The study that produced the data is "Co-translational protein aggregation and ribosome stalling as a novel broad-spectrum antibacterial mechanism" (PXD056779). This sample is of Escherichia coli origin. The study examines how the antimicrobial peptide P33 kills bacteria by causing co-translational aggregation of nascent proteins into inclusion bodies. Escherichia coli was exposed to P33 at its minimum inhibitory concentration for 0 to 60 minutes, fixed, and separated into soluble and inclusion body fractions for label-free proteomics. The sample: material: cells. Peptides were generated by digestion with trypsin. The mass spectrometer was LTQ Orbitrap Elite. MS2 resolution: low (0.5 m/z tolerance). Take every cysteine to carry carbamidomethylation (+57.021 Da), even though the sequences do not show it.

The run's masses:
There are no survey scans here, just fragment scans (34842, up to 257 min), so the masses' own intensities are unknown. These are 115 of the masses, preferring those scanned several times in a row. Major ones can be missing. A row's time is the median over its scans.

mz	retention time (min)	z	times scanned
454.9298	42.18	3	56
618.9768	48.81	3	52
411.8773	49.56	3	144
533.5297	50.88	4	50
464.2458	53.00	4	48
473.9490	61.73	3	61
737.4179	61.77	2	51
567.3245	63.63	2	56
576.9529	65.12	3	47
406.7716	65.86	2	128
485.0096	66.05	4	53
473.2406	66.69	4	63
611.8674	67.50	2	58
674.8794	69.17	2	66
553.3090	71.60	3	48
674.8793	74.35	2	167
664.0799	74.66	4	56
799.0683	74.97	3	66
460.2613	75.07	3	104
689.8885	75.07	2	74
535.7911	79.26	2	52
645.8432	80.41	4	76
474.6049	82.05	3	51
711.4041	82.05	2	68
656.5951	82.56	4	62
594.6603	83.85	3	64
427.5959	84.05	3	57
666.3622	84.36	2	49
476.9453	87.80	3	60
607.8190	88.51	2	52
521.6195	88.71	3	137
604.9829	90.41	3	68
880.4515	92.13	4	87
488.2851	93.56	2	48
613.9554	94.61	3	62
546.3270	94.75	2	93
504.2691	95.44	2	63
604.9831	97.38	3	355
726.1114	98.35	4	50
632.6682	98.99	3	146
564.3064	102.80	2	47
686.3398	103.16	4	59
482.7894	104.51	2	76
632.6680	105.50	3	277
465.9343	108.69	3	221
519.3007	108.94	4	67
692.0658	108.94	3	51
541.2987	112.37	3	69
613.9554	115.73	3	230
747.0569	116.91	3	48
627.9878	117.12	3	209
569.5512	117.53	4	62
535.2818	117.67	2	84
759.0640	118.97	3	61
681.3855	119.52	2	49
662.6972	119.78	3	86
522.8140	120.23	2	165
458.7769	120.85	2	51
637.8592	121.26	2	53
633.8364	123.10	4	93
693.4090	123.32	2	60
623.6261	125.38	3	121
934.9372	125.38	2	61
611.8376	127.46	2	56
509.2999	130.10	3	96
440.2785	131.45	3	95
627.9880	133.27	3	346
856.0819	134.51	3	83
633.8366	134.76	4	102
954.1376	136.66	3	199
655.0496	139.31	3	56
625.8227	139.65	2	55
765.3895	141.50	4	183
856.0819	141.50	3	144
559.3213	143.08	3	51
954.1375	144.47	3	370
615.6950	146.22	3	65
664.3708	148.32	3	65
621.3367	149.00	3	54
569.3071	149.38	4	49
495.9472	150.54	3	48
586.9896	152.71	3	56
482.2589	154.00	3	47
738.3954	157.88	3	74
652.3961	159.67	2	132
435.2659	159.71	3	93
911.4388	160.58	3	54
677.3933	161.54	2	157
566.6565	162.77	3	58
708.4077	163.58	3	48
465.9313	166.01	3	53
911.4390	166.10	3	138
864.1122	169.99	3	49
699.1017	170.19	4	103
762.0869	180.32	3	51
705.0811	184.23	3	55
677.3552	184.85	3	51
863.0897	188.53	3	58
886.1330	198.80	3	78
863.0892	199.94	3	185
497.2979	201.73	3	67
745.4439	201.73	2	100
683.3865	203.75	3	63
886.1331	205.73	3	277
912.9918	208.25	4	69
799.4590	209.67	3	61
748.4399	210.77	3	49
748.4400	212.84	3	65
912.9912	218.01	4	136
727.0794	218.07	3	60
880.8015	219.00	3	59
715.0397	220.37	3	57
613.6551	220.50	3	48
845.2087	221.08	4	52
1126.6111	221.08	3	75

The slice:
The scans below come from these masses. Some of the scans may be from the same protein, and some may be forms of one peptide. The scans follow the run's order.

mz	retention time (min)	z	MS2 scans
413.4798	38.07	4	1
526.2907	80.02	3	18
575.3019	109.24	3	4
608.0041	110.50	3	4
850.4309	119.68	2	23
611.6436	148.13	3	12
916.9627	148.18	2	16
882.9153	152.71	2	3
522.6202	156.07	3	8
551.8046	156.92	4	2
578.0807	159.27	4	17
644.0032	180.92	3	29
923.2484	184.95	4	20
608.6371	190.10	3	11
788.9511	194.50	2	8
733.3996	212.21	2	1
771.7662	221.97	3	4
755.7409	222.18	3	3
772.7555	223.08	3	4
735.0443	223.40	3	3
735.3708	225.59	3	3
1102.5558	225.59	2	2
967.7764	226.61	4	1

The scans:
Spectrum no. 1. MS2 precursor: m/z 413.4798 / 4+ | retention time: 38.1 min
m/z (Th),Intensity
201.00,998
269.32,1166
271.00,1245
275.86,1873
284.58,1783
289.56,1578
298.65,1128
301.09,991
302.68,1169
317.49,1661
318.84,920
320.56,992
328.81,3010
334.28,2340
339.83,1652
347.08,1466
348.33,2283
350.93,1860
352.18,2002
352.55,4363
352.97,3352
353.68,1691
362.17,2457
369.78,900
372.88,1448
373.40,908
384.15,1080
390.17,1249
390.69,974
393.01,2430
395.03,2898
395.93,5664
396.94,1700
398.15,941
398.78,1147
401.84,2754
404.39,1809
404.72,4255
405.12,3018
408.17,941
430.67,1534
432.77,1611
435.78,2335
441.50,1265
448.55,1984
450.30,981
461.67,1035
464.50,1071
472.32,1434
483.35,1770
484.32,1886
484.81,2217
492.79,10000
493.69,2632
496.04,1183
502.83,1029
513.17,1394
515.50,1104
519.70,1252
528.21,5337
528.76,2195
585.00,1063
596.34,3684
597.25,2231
Explained peaks:
435.78: y7(2+)
492.79: y8(2+) +N
528.21: y9(2+) +A
352.55: y9(3+)
585.00: y10(2+) +I
483.35: b5
596.34: b6 +I
334.28: b7(2+) +A
Candidates, best first: {"AANILIANNPHVFEK": "good, 90%"}

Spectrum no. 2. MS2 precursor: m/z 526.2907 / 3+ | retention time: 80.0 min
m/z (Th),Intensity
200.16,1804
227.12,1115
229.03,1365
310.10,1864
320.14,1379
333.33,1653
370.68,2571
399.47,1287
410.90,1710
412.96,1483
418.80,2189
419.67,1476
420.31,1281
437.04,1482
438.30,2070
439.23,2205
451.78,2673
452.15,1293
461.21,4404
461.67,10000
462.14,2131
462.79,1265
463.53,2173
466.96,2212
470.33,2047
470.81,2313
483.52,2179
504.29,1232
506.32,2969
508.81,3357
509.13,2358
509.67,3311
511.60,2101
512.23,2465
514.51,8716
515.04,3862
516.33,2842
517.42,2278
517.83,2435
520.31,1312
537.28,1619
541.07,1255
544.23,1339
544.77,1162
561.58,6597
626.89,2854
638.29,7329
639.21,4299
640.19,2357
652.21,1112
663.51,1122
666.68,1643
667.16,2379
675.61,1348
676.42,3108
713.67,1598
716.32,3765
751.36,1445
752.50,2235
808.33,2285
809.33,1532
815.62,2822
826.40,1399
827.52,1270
Explained peaks:
310.10: y2 +YK
438.30: y3 +Q
537.28: y4 +V
638.29: y5 +T
751.36: y6 +I
227.12: b2 +IL
826.40: b8
470.33: b9(2+) +I
716.32: b13(2+)
439.23: b4-18
461.21: b9-18(2+)
Candidates, best first: {"ILTEPNASITVQYK": "firm, 99%"}

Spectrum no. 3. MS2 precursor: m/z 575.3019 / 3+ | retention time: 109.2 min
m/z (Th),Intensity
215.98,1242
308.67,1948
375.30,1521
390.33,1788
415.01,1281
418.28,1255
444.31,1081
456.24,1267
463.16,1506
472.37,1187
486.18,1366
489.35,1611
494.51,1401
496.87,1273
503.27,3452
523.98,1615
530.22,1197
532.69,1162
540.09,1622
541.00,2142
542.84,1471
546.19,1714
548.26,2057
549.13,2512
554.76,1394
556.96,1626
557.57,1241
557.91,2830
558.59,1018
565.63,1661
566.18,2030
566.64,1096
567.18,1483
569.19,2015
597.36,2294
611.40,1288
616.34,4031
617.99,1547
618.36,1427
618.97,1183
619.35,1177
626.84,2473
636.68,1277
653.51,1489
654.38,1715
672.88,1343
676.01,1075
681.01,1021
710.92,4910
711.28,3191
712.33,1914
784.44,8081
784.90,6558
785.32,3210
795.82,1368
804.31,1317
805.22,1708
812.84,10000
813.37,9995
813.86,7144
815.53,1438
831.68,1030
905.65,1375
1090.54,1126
Explained peaks:
375.30: y3 +ISR
503.27: y4 +Q
616.34: y5 +I
618.36: y10(2+)
710.92: y12(2+) +NA
784.44: y13(2+) +F
812.84: y14(2+) +G
418.28: b4
489.35: b5 +A
554.76: b10(2+)
611.40: b11(2+) +I
390.33: y6(2+) or a4
Candidates, best first: {"VGFNAVHGYYIQISR": "firm, 99%"}

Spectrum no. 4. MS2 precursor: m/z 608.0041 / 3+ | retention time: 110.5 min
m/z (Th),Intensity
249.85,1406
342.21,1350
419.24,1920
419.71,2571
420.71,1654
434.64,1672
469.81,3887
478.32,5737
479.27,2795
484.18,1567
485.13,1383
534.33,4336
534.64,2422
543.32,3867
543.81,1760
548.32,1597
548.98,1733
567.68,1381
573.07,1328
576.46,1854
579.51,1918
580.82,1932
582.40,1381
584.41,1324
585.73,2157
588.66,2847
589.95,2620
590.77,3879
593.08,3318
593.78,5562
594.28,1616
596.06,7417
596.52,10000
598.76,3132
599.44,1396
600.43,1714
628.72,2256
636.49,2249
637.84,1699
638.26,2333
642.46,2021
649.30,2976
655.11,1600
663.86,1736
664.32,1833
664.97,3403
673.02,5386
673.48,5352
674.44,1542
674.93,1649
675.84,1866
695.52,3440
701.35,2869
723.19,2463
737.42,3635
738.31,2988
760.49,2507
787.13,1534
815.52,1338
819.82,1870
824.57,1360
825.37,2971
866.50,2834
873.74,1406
Explained peaks:
478.32: y4
737.42: y7 +TSA
419.24: b9(2+)
469.81: b10(2+) +T
543.32: b11(2+) +F
593.78: b12(2+) +T
673.02: b14(2+) +SA
701.35: b15(2+) +G
824.57: b17(2+) +FV
534.33: b6-18 or b11-18(2+)
Candidates, best first: {"LARPGGTLATFTSAGFVR": "firm, 99%"}

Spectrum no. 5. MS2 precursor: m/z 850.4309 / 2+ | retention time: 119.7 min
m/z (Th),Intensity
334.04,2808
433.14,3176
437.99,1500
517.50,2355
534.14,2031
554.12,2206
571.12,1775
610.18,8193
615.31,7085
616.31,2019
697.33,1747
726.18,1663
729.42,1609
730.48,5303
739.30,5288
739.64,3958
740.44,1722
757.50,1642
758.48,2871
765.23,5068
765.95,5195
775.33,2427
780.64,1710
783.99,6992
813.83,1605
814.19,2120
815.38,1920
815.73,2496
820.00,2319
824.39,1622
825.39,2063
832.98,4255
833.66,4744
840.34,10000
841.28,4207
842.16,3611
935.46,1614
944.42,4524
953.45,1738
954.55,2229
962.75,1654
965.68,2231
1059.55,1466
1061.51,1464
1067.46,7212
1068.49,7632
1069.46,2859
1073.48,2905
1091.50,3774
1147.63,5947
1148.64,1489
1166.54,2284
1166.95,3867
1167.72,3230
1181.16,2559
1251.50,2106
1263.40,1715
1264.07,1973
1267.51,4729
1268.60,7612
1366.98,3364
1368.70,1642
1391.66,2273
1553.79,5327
Explained peaks:
437.99: y3 +QYK
610.18: y5 +GD
739.30: y6 +E
840.34: y7 +T
953.45: y8 +I
1067.46: y9 +N
1166.54: y10 +V
1267.51: y11 +T
765.23: y13(2+) +YV
334.04: b3 +GIY
433.14: b4 +V
534.14: b5 +T
1147.63: b11
1553.79: b14 +DQY
935.46: y8-18
615.31: b6-18
729.42: b7-18
1073.48: b10-17
616.31: b6-18 13C
1148.64: b11 13C
Candidates, best first: {"GIYVTVNITEGDQYK": "firm, 99%"}

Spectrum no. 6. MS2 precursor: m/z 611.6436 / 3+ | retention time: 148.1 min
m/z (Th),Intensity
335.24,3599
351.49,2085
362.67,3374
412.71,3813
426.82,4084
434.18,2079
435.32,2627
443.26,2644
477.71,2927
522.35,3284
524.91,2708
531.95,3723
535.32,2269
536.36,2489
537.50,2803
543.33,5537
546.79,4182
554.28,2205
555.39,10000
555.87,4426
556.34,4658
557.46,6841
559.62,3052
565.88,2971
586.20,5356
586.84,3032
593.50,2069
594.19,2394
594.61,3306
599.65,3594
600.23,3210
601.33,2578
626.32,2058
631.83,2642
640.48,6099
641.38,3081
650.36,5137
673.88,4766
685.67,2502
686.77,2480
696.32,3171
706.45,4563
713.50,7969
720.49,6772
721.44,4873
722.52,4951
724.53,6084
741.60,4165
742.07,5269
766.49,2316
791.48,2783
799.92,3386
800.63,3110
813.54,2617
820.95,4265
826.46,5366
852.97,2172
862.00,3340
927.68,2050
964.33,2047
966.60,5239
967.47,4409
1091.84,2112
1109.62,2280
Explained peaks:
335.24: y3 +STK
535.32: y5 +TV
720.49: y7 +NA
1109.62: y10 +QNF
555.39: y10(2+)
640.48: y12(2+) +AV
799.92: y15(2+) +VGY
554.28: b5
724.53: b7 +AV
426.82: b8(2+) +Q
966.60: b9 +N
557.46: b10(2+) +F
536.36: b5-18
434.18: y4 or y8(2+)
Candidates, best first: {"FSVGYAVQNFNATVSTK": "firm, 99%"}

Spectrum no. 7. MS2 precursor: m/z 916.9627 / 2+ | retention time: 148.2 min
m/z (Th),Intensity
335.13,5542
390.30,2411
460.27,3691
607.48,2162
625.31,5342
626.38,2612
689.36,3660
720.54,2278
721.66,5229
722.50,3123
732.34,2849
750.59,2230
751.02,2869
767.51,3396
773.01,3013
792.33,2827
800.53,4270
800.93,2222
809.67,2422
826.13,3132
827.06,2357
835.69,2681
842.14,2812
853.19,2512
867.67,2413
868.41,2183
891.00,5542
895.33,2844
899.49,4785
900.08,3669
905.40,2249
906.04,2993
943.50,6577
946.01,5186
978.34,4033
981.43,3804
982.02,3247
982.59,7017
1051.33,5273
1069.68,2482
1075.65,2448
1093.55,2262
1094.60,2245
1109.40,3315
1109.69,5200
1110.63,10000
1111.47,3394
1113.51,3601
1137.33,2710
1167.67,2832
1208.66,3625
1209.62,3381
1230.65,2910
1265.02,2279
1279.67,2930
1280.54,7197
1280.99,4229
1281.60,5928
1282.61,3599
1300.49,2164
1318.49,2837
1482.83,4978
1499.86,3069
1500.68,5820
Same neutral mass as scan 6, in a different charge state and at about the same time. Recurring here: that scan's y3, y7 and y10.
Explained peaks:
335.13: y3 +STK
720.54: y7
867.67: y8 +F
981.43: y9 +N
1109.69: y10 +Q
1208.66: y11 +V
1279.67: y12 +A
1499.86: y14 +GY
750.59: y14(2+)
625.31: b6
1113.51: b10
626.38: b6 13C
1209.62: y11 13C
Candidates, best first: {"FSVGYAVQNFNATVSTK": "firm, 99%"}

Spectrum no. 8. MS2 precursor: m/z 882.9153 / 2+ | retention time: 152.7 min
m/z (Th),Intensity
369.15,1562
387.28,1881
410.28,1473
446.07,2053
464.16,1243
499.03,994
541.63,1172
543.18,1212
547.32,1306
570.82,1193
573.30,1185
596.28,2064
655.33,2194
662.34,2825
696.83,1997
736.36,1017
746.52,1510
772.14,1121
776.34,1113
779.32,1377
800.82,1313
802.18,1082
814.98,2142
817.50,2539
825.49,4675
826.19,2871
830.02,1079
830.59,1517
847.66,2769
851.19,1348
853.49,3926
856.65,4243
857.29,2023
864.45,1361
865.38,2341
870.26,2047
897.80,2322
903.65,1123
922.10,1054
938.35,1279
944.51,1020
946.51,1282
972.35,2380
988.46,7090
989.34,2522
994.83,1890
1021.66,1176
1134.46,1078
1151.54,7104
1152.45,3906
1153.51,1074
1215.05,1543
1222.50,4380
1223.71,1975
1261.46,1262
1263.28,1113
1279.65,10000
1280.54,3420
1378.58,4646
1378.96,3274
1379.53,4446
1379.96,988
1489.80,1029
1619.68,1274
Explained peaks:
446.07: y4
547.32: y5 +T
662.34: y6 +D
825.49: y7 +Y
988.46: y8 +Y
1151.54: y9 +Y
1222.50: y10 +A
1279.65: y11 +G
1378.58: y12 +V
746.52: y13(2+) +I
387.28: b3 +WSI
543.18: b5 +VG
1134.46: y9-17
369.15: b3-18
596.28: b6-18
989.34: y8 13C
1152.45: y9 13C
1280.54: y11 13C
Candidates, best first: {"WSIVGAYYYDTNANK": "firm, 99%"}

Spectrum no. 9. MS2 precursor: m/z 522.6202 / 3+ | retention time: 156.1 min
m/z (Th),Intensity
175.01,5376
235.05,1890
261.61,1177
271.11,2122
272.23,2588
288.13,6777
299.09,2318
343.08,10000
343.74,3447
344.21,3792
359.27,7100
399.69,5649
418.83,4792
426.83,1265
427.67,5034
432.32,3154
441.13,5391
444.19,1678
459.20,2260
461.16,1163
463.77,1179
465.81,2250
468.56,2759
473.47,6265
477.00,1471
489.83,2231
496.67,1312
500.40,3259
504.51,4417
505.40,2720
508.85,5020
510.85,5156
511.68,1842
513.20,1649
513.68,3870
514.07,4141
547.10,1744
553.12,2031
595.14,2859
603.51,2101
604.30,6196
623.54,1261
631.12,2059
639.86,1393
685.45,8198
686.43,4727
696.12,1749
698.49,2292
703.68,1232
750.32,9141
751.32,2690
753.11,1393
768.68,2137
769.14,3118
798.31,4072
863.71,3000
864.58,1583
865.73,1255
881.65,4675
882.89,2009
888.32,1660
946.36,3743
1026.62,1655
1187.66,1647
Explained peaks:
175.01: y1 +R
288.13: y2 +I
359.27: y3 +A
685.45: y5 +YY
798.31: y6 +L
399.69: y6(2+)
473.47: y7(2+) +F
881.65: b8
441.13: b8(2+)
604.30: b10(2+) +YY
639.86: b11(2+) +A
271.11: y2-17
261.61: b5(2+) or y4(2+)
686.43: y5 13C
Candidates, best first: {"EAIHAVFLYYAIR": "firm, 99%"}

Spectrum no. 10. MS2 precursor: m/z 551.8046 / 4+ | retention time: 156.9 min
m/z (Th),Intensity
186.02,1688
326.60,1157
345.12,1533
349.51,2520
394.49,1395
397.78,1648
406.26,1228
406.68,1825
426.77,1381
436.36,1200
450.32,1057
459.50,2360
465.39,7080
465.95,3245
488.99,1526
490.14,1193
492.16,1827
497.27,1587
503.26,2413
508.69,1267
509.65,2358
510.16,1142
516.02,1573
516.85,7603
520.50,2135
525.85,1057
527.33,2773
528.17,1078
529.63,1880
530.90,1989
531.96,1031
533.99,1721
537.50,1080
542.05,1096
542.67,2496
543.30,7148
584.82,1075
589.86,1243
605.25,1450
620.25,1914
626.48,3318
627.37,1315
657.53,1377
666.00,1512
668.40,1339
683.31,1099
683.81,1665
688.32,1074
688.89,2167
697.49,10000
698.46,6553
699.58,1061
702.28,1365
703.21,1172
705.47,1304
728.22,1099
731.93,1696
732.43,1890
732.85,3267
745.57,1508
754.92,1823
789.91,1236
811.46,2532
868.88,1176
Explained peaks:
345.12: y3 +LGR
789.91: y15(2+)
527.33: b4
626.48: b5 +V
349.51: b6(2+) +A
811.46: b7 +N
465.39: y13(3+) or y4-17
697.49: b6 or y13(2+)
528.17: b4 13C
627.37: b5 13C
Candidates, best first: {"RWLAVANPSLSAVLDEHLGR": "good, 90%"}

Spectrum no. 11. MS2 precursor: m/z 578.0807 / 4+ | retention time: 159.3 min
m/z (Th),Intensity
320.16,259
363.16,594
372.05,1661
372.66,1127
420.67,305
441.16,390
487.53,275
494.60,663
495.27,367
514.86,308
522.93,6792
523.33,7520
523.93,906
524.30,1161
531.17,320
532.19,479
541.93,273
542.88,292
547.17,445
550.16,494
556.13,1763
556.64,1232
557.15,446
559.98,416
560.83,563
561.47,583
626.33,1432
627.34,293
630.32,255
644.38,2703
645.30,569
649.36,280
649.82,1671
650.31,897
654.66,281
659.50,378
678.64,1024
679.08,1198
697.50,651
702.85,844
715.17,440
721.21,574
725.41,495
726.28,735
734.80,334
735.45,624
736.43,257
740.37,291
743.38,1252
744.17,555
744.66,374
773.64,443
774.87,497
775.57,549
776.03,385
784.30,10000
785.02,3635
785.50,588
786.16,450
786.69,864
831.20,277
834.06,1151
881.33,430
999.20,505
Explained peaks:
372.05: y3 +KPK
735.45: y13(2+)
784.30: y14(2+) +P
523.33: y14(3+)
556.13: y15(3+) +V
649.82: y18(3+) +PAI
679.08: y19(3+) +S
363.16: b4
531.17: b6 +PA
644.38: b7 +I
743.38: b8 +V
626.33: b7-18
725.41: b8-18
627.34: b7-18 13C
645.30: b7 13C
Candidates, best first: {"FGASPAIVPSAVIHQLSVYKPK": "firm, 99%"}

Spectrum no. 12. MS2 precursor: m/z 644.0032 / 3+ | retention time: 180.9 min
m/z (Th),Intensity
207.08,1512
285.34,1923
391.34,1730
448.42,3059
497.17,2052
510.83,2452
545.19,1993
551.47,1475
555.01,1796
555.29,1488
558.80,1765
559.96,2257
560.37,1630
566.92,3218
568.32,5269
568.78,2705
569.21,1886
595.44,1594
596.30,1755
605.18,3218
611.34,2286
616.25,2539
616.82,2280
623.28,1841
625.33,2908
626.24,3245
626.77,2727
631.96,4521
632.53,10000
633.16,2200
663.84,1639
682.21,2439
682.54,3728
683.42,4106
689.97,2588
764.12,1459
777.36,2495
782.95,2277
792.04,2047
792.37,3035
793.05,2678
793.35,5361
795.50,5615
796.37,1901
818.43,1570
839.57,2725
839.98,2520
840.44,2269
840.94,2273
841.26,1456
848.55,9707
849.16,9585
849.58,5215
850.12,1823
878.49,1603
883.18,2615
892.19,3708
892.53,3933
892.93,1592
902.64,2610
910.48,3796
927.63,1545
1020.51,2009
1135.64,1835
Explained peaks:
391.34: y3 +PFK
448.42: y4 +G
595.44: y5 +F
682.54: y6 +S
795.50: y7 +L
910.48: y8 +D
792.37: y14(2+)
848.55: y15(2+) +I
892.19: y16(2+) +S
1020.51: b9
510.83: b9(2+)
1135.64: b10 +D
568.32: b10(2+)
892.93: b16(2+)
796.37: y7 13C
Candidates, best first: {"FSIDKLTNTDLSFGPFK": "firm, 99%"}

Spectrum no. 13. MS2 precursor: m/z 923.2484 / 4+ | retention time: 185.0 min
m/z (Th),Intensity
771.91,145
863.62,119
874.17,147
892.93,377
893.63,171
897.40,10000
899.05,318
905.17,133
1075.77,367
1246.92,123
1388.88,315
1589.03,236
Explained peaks:
897.40: b16(2+)
Candidates, best first: {"ERYIGVSGVLLKSDLYLTLGISGQIQHM(+15.99)VGGNGAK": "tentative, 60%"}

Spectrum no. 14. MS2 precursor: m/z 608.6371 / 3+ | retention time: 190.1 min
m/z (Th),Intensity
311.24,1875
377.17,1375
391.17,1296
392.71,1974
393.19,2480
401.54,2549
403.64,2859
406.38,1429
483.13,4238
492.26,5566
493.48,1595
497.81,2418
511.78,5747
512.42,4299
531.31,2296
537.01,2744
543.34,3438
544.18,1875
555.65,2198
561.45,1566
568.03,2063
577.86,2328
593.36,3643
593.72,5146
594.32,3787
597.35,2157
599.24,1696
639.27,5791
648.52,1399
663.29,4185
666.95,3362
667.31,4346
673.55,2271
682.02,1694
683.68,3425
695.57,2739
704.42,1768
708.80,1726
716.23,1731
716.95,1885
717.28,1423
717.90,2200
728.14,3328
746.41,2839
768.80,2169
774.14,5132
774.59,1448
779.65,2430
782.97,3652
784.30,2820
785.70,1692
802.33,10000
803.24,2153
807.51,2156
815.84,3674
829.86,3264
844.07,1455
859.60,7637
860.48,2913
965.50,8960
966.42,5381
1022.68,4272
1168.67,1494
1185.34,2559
Explained peaks:
391.17: y3 +ESR
492.26: y4 +T
639.27: y5 +F
802.33: y6 +Y
965.50: y7 +Y
483.13: y7(2+)
682.02: y11(2+)
561.45: b5
746.41: b7 +GQ
859.60: b8 +I
1022.68: b9 +Y
511.78: b9(2+)
593.72: b10(2+) +Y
667.31: b11(2+) +F
784.30: y6-18
543.34: b5-18
803.24: y6 13C
860.48: b8 13C
966.42: y7 13C
Candidates, best first: {"FNISVGQIYYFTESR": "firm, 99%"}

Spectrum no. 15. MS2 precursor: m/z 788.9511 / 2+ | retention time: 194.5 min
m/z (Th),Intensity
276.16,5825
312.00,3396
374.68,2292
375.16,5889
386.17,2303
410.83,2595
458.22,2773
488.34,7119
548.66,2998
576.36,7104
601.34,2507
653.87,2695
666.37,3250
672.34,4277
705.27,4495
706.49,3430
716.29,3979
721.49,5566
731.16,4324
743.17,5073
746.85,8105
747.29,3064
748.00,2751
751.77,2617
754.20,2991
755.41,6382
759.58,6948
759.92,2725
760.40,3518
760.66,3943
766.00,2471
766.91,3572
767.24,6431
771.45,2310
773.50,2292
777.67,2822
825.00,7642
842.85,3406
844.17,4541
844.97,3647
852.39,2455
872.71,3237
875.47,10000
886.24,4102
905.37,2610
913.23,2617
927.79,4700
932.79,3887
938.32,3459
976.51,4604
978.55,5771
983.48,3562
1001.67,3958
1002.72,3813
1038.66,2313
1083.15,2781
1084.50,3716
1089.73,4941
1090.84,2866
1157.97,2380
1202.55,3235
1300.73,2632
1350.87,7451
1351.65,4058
Explained peaks:
276.16: y2 +TR
375.16: y3 +V
488.34: y4 +L
601.34: y5 +L
672.34: y6 +A
759.58: y7 +S
872.71: y8 +L
1001.67: y9 +E
1350.87: y12 +ADY
576.36: b5
705.27: b6 +E
905.37: b8 +LS
976.51: b9 +A
1089.73: b10 +L
1202.55: b11 +L
1090.84: b10 13C
Candidates, best first: {"LIADYELSALLVTR": "firm, 99%"}

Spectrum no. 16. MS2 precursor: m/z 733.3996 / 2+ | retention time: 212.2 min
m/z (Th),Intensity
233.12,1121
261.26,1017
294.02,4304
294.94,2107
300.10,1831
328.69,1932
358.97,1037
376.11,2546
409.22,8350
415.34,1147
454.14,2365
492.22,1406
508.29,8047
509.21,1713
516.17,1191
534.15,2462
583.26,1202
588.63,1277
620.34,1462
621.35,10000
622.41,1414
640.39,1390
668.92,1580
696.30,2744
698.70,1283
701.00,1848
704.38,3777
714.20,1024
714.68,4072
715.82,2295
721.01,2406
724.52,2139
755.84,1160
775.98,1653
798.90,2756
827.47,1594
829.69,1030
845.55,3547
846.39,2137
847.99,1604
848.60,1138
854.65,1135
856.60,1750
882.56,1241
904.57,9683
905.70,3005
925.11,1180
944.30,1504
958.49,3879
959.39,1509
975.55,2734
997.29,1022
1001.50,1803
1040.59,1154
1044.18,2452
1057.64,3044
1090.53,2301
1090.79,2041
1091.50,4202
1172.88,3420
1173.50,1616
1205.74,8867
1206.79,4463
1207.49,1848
Explained peaks:
294.02: y2 +FK
409.22: y3 +D
508.29: y4 +V
621.35: y5 +L
904.57: y8 +GLI
975.55: y9 +A
1090.53: y10 +D
1205.74: y11 +D
261.26: b2 +LF
376.11: b3 +D
845.55: b8
958.49: b9 +L
1057.64: b10 +V
827.47: b8-18
233.12: a2
724.52: precursor-18(2+)
509.21: y4 13C
622.41: y5 13C
846.39: b8 13C
905.70: y8 13C
959.39: b9 13C
1206.79: y11 13C
Candidates, best first: {"LFDDAGLILVDFK": "firm, 99%"}

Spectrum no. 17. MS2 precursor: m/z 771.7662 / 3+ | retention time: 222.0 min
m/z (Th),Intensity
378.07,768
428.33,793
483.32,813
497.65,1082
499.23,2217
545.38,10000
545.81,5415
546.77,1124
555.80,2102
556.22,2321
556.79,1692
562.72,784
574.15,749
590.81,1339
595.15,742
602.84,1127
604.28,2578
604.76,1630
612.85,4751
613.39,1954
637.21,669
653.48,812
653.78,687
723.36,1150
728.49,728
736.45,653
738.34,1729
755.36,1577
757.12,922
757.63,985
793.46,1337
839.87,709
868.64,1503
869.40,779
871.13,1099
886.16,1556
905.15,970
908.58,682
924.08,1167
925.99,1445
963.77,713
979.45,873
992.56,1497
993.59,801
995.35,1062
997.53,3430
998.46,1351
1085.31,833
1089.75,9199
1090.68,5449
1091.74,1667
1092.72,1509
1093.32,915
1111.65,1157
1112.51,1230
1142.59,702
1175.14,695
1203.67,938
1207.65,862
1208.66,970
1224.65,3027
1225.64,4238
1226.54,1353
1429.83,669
Explained peaks:
992.56: y8
1089.75: y9 +P
545.38: y9(2+)
1203.67: y10 +N
723.36: y12(2+) +EL
755.36: b7
378.07: b7(2+)
997.53: b9 +IE
499.23: b9(2+)
556.22: b10(2+) +L
1224.65: b11 +N
612.85: b11(2+)
839.87: b15(2+)
738.34: b7-17
979.45: b9-18
1207.65: b11-17
757.63: b14-18(2+)
604.28: b11-17(2+) or b11-18(2+)
993.59: y8 13C
998.46: b9 13C
1090.68: y9 13C
Candidates, best first: {"RLGIEEGIELNPPLFDLFLK": "good, 90%"}

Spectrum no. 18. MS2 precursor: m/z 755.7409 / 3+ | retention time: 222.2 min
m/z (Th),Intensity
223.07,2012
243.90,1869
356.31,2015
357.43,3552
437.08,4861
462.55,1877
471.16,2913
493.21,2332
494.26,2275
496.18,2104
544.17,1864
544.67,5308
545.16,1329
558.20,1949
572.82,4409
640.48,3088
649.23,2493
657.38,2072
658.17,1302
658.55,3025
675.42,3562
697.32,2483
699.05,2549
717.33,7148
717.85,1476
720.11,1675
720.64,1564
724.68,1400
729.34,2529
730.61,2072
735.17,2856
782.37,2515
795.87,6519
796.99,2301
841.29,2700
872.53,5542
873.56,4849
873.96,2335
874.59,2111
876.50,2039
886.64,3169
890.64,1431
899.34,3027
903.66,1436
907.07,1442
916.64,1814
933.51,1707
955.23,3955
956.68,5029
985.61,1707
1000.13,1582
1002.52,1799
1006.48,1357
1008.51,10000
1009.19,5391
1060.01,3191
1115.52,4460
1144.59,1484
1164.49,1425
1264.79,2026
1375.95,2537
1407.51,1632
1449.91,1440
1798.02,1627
Explained peaks:
357.43: y3 +PLK
872.53: y8
437.08: y8(2+)
1115.52: y10 +NE
558.20: y10(2+)
1375.95: y12 +LF
717.33: y13(2+) +G
795.87: y15(2+) +AS
1008.51: y19(2+)
675.42: b6
890.64: b9 +ASG
1264.79: b12 +LFN
697.32: b13(2+) +E
955.23: b18(2+)
1060.01: b20(2+) +PL
544.17: b5-18
657.38: b6-18
985.61: b10-18
223.07: a2
Candidates, best first: {"SYPITIASGLFNEPASFLPLK": "good, 90%"}

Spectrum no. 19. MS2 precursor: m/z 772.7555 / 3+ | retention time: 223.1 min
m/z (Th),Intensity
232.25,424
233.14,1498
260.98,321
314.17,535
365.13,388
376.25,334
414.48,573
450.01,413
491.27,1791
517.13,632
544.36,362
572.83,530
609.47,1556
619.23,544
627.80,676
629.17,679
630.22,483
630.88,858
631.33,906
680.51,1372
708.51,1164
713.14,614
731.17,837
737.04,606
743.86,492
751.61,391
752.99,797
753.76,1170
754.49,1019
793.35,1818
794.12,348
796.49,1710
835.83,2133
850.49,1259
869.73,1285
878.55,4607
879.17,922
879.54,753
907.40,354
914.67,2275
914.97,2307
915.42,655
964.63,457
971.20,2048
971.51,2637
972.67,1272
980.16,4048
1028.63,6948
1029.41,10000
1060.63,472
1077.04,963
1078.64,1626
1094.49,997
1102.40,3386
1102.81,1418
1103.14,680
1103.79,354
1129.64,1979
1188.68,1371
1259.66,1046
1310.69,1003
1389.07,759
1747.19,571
Compared with scan 16, this peptide measures about 850.46 Da heavier. Shared peaks include scan 16's b2 and b3. Moved by the same mass: that scan's y3 to 1259.66 (y10 here).
Explained peaks:
314.17: y5(2+)
572.83: y9(2+)
1259.66: y10 +D
793.35: y13(2+) +ILV
971.51: y17(2+)
1028.63: y18(2+) +D
1102.40: y19(2+) +F
260.98: b2 +LF
376.25: b3 +D
491.27: b4 +D
619.23: b6 +AG
544.36: b5-18
233.14: a2
609.47: y16(3+) or y5-18
1077.04: b19-17(2+) or b19-18(2+)
Candidates, best first: {"LFDDAGLILVDFKLEFGLYK": "firm, 99%"}

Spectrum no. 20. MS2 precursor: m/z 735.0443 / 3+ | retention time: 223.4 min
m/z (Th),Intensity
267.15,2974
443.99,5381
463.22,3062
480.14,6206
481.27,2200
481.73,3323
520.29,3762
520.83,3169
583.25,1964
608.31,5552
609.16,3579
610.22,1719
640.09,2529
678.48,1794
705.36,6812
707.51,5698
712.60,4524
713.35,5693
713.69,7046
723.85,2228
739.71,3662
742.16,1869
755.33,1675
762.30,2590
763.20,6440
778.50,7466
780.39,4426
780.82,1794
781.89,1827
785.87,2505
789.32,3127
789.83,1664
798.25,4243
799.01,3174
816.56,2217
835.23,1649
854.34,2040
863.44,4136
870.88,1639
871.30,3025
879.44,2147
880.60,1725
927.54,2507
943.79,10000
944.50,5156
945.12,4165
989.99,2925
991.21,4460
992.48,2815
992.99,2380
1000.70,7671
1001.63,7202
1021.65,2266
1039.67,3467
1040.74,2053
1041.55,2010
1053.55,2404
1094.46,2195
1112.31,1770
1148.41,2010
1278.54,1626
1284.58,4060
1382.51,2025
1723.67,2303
Explained peaks:
480.14: y4
608.31: y5 +Q
707.51: y6 +V
778.50: y7 +A
1039.67: y9 +NF
520.29: y9(2+)
712.60: y13(2+)
871.30: y16(2+) +FGL
463.22: b4
780.39: b7 +FGL
879.44: b8 +V
583.25: b11(2+) +DGL
1278.54: b12 +N
640.09: b12(2+)
713.69: b13(2+) +F
1723.67: b16 +AVQ
1000.70: b18(2+) +YL
1021.65: y9-18
762.30: b7-18
481.27: y4 13C
1040.74: y9 13C
Candidates, best first: {"NSNFFGLVDGLNFAVQYLGK": "firm, 99%"}

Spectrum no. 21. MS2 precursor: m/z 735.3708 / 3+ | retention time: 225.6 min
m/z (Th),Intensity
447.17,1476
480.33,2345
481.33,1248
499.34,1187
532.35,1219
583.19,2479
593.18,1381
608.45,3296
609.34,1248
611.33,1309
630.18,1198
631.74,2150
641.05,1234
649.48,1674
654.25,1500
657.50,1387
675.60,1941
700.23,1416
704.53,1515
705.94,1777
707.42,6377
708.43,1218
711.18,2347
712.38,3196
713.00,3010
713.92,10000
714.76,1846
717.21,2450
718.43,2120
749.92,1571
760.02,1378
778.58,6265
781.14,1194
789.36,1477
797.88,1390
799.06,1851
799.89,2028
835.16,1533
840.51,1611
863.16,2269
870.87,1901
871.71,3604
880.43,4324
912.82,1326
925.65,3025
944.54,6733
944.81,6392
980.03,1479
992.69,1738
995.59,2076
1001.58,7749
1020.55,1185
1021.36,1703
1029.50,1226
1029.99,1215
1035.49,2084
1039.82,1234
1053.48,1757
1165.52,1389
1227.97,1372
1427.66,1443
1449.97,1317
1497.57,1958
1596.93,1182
Compared with scan 20, this peptide measures about 0.98 Da heavier. The peaks in common include scan 20's b13(2+), y4, y5, y6, y7, y9 and y13(2+).
Explained peaks:
480.33: y4
608.45: y5 +Q
707.42: y6 +V
778.58: y7 +A
925.65: y8 +F
1039.82: y9 +N
712.38: y13(2+)
797.88: y15(2+) +GL
611.33: b5
880.43: b8 +GLV
995.59: b9 +D
1165.52: b11 +GL
713.92: b13(2+) +NF
1596.93: b15 +AV
799.06: b15(2+)
863.16: b16(2+) +Q
1029.50: b19(2+) +YLG
447.17: b4-17
1020.55: b19-18(2+)
944.54: y17(2+) or b17(2+)
609.34: y5 13C
708.43: y6 13C
Candidates, best first: {"N(+0.98)SNFFGLVDGLNFAVQYLGK": "fair, 70%", "NSN(+0.98)FFGLVDGLNFAVQYLGK": "speculative, 20%"}

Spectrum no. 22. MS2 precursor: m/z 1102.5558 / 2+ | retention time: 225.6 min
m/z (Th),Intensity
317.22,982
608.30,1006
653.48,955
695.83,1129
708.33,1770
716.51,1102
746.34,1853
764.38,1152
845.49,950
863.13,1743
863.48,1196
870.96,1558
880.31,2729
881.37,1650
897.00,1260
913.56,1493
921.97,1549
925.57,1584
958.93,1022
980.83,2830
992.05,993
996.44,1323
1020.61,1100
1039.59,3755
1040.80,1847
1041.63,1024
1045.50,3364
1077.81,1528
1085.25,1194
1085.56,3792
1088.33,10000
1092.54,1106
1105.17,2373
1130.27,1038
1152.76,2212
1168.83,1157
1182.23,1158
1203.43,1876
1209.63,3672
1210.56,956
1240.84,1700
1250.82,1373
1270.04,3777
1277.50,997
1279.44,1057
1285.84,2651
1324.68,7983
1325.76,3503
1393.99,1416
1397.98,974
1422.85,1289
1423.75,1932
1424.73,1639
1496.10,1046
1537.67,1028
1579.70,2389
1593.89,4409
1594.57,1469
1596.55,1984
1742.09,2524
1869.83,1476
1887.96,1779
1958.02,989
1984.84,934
Compared with scan 20, the neutral mass is about 0.99 Da heavier. Shared peaks include that scan's y5, y9 and y16(2+).
Explained peaks:
317.22: y3 +LGK
608.30: y5 +QY
925.57: y8 +FAV
1039.59: y9 +N
1152.76: y10 +L
1209.63: y11 +G
1324.68: y12 +D
1423.75: y13 +V
1593.89: y15 +GL
870.96: y16(2+) +F
1887.96: y17 +F
1045.50: y19(2+) +SN(+0.98)
880.31: b8
1279.44: b12
764.38: b7-17
863.48: b8-17
1579.70: b15-17
1869.83: b17-18
881.37: b8 13C
1210.56: y11 13C
1325.76: y12 13C
1424.73: y13 13C
Candidates, best first: {"NSN(+0.98)FFGLVDGLNFAVQYLGK": "good, 85%"}

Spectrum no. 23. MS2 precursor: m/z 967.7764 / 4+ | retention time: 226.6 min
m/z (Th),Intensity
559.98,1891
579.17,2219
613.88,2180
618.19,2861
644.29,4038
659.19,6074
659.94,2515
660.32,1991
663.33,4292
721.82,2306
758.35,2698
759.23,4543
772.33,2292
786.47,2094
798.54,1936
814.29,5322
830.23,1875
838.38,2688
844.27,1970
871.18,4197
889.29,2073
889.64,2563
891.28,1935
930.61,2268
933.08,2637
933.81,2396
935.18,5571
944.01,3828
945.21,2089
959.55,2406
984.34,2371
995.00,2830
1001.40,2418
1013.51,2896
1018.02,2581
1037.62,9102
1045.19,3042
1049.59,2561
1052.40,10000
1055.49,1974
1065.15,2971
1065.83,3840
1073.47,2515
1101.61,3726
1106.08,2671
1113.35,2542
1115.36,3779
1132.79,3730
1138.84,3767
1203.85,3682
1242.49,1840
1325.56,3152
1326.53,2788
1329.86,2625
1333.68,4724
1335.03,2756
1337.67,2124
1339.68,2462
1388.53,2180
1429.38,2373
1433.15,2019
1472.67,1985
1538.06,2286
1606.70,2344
Explained peaks:
659.19: y6
758.35: y7 +V
871.18: y8 +L
984.34: y9 +L
1055.49: y10 +A
772.33: y14(2+)
814.29: b8
1325.56: b13
663.33: b13(2+)
1472.67: b14 +F
944.01: b18(2+)
1001.40: b19(2+) +N
1065.15: b20(2+) +Q
1113.35: b21(2+) +P
1333.68: b25(2+)
1326.53: b13 13C
Candidates, best first: {"AVGVFVQLETPIAFDAIDNQPVDLLFALLVPADQTK": "good, 90%"}

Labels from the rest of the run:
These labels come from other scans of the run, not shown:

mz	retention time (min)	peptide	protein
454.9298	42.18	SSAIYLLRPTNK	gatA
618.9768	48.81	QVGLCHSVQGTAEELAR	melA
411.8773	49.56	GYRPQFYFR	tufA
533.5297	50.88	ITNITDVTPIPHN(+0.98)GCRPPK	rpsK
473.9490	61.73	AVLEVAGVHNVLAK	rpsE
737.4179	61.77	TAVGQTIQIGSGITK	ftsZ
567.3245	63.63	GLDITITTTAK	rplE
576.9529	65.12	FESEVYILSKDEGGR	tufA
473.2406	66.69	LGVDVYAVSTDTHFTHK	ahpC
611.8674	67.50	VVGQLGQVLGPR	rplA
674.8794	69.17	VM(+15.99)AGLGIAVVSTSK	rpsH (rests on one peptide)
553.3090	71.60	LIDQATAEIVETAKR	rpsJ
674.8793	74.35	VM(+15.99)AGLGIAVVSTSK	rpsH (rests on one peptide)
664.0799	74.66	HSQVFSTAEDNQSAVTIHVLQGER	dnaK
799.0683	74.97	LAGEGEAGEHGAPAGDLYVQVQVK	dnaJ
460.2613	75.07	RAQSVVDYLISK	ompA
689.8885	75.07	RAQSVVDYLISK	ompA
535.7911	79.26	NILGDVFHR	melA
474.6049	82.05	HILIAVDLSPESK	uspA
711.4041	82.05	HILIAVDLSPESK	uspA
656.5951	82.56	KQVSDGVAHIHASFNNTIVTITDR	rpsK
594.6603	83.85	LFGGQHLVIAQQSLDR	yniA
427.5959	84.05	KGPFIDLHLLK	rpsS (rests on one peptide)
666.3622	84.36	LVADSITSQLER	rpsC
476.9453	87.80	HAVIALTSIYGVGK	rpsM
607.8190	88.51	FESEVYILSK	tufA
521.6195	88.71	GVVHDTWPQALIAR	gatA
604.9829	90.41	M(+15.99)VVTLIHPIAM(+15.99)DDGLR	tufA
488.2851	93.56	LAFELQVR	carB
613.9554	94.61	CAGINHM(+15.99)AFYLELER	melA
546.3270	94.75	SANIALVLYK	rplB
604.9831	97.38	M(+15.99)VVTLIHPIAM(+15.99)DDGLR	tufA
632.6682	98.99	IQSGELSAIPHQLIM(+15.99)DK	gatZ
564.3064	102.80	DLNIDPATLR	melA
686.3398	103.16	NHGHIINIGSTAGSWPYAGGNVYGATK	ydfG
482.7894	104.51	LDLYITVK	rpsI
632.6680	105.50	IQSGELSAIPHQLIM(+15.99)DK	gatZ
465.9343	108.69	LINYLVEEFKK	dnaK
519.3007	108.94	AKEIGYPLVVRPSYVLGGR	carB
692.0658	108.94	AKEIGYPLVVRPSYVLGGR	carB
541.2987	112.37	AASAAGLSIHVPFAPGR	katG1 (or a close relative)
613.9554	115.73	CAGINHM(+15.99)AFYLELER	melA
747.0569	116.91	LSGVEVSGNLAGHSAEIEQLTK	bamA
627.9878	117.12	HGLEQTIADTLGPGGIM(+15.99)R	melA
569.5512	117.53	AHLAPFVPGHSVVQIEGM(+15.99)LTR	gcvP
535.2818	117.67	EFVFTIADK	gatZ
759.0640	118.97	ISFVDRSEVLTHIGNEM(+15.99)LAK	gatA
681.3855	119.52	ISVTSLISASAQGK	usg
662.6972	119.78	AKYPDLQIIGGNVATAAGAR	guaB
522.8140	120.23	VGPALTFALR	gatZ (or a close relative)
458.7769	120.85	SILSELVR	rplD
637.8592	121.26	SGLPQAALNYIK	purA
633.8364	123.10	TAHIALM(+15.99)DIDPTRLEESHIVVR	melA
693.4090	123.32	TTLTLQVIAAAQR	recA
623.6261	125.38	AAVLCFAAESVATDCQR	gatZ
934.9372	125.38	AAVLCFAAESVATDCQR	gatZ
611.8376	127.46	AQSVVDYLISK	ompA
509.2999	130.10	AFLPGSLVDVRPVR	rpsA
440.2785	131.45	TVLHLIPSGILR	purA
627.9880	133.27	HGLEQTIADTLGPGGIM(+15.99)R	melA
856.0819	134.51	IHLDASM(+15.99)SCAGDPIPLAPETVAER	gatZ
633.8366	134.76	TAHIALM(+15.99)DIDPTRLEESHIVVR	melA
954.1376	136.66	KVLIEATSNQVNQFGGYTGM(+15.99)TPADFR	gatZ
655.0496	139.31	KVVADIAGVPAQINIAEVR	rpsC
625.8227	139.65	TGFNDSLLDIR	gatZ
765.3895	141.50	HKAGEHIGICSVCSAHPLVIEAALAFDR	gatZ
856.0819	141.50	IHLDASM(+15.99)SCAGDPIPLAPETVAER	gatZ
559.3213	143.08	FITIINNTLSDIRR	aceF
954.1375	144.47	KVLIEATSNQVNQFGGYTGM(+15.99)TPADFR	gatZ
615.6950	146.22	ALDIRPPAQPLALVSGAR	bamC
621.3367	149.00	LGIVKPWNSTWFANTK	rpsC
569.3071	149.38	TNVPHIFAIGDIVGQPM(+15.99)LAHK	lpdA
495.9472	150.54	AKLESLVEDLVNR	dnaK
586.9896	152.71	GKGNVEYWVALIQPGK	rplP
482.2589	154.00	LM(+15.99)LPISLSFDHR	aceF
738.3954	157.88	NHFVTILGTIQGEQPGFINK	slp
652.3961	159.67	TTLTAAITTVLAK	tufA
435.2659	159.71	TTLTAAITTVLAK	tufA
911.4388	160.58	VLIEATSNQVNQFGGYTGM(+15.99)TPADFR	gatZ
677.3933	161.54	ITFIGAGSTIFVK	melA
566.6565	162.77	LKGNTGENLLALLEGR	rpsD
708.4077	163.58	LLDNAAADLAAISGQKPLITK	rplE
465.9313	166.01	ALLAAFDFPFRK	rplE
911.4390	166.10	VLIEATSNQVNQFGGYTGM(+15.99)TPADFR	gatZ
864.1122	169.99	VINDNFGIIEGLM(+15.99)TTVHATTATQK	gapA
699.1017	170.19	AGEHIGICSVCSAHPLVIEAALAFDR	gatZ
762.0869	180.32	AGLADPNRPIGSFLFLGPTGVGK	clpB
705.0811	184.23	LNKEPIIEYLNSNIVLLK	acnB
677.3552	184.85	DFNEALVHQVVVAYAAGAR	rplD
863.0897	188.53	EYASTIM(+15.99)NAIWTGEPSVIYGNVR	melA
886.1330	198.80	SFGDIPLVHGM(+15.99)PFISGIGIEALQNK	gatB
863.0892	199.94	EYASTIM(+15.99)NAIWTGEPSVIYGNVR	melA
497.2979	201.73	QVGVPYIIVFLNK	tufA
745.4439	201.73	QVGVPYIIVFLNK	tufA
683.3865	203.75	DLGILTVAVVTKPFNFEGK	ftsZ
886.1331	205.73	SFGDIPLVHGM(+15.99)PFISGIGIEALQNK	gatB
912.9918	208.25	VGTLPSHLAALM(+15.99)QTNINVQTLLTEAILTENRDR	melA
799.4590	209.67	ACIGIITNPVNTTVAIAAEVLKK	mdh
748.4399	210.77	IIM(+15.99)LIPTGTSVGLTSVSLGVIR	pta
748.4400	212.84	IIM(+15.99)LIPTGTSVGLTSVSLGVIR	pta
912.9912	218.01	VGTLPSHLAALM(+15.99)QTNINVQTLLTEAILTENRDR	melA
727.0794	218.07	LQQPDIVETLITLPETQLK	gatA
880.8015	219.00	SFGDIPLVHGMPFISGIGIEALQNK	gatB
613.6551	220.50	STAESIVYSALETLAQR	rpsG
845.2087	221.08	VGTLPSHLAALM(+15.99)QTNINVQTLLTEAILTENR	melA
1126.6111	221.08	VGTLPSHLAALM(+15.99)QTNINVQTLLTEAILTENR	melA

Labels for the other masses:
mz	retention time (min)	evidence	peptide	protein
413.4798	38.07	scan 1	AANILIANNPHVFEK	rep
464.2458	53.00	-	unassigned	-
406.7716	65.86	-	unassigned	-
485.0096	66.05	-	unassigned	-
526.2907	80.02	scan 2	ILTEPNASITVQYK	hslU
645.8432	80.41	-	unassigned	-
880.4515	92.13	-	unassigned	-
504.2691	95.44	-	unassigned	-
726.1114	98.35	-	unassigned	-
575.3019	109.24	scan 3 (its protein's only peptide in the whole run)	VGFNAVHGYYIQISR	mutS (rests on one peptide)
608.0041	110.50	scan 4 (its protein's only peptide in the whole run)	LARPGGTLATFTSAGFVR	mnmC (rests on one peptide)
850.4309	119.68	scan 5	GIYVTVNITEGDQYK	bamA
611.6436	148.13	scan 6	FSVGYAVQNFNATVSTK	lptD
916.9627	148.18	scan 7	FSVGYAVQNFNATVSTK	lptD
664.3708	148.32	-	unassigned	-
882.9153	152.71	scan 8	WSIVGAYYYDTNANK	lptD
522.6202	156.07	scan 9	EAIHAVFLYYAIR	metH
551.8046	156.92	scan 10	RWLAVANPSLSAVLDEHLGR	glgP
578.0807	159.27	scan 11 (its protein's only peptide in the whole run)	FGASPAIVPSAVIHQLSVYKPK	rfaH (rests on one peptide)
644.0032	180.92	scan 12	FSIDKLTNTDLSFGPFK	tsx
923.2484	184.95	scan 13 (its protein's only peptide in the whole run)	ERYIGVSGVLLKSDLYLTLGISGQIQHM(+15.99)VGGNGAK (uncertain)	ydiR, if the peptide is right (rests on one peptide)
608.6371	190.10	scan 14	FNISVGQIYYFTESR	lptD
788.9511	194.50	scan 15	LIADYELSALLVTR	hldE
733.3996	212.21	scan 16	LFDDAGLILVDFK	purC
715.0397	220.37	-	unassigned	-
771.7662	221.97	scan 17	RLGIEEGIELNPPLFDLFLK	purC
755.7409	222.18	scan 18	SYPITIASGLFNEPASFLPLK	aroB
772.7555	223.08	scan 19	LFDDAGLILVDFKLEFGLYK	purC
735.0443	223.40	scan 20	NSNFFGLVDGLNFAVQYLGK	ompF
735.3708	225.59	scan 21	N(+0.98)SNFFGLVDGLNFAVQYLGK (site uncertain)	ompF
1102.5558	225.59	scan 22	NSN(+0.98)FFGLVDGLNFAVQYLGK	ompF
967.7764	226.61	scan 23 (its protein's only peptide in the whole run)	AVGVFVQLETPIAFDAIDNQPVDLLFALLVPADQTK	ptsN (rests on one peptide)

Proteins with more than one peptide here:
- Scans 6, 7, 8 and 14: 3 peptides of LPS-assembly protein LptD (lptD, P31554). These scans cover residues 359-375, 575-589 and 697-711 of its 784 residues.
- Scans 16, 17 and 19: 3 peptides of Phosphoribosylaminoimidazole-succinocarboxamide synthase (purC, P0A7D9). These scans cover residues 104-123 and 165-184 of its 237 residues.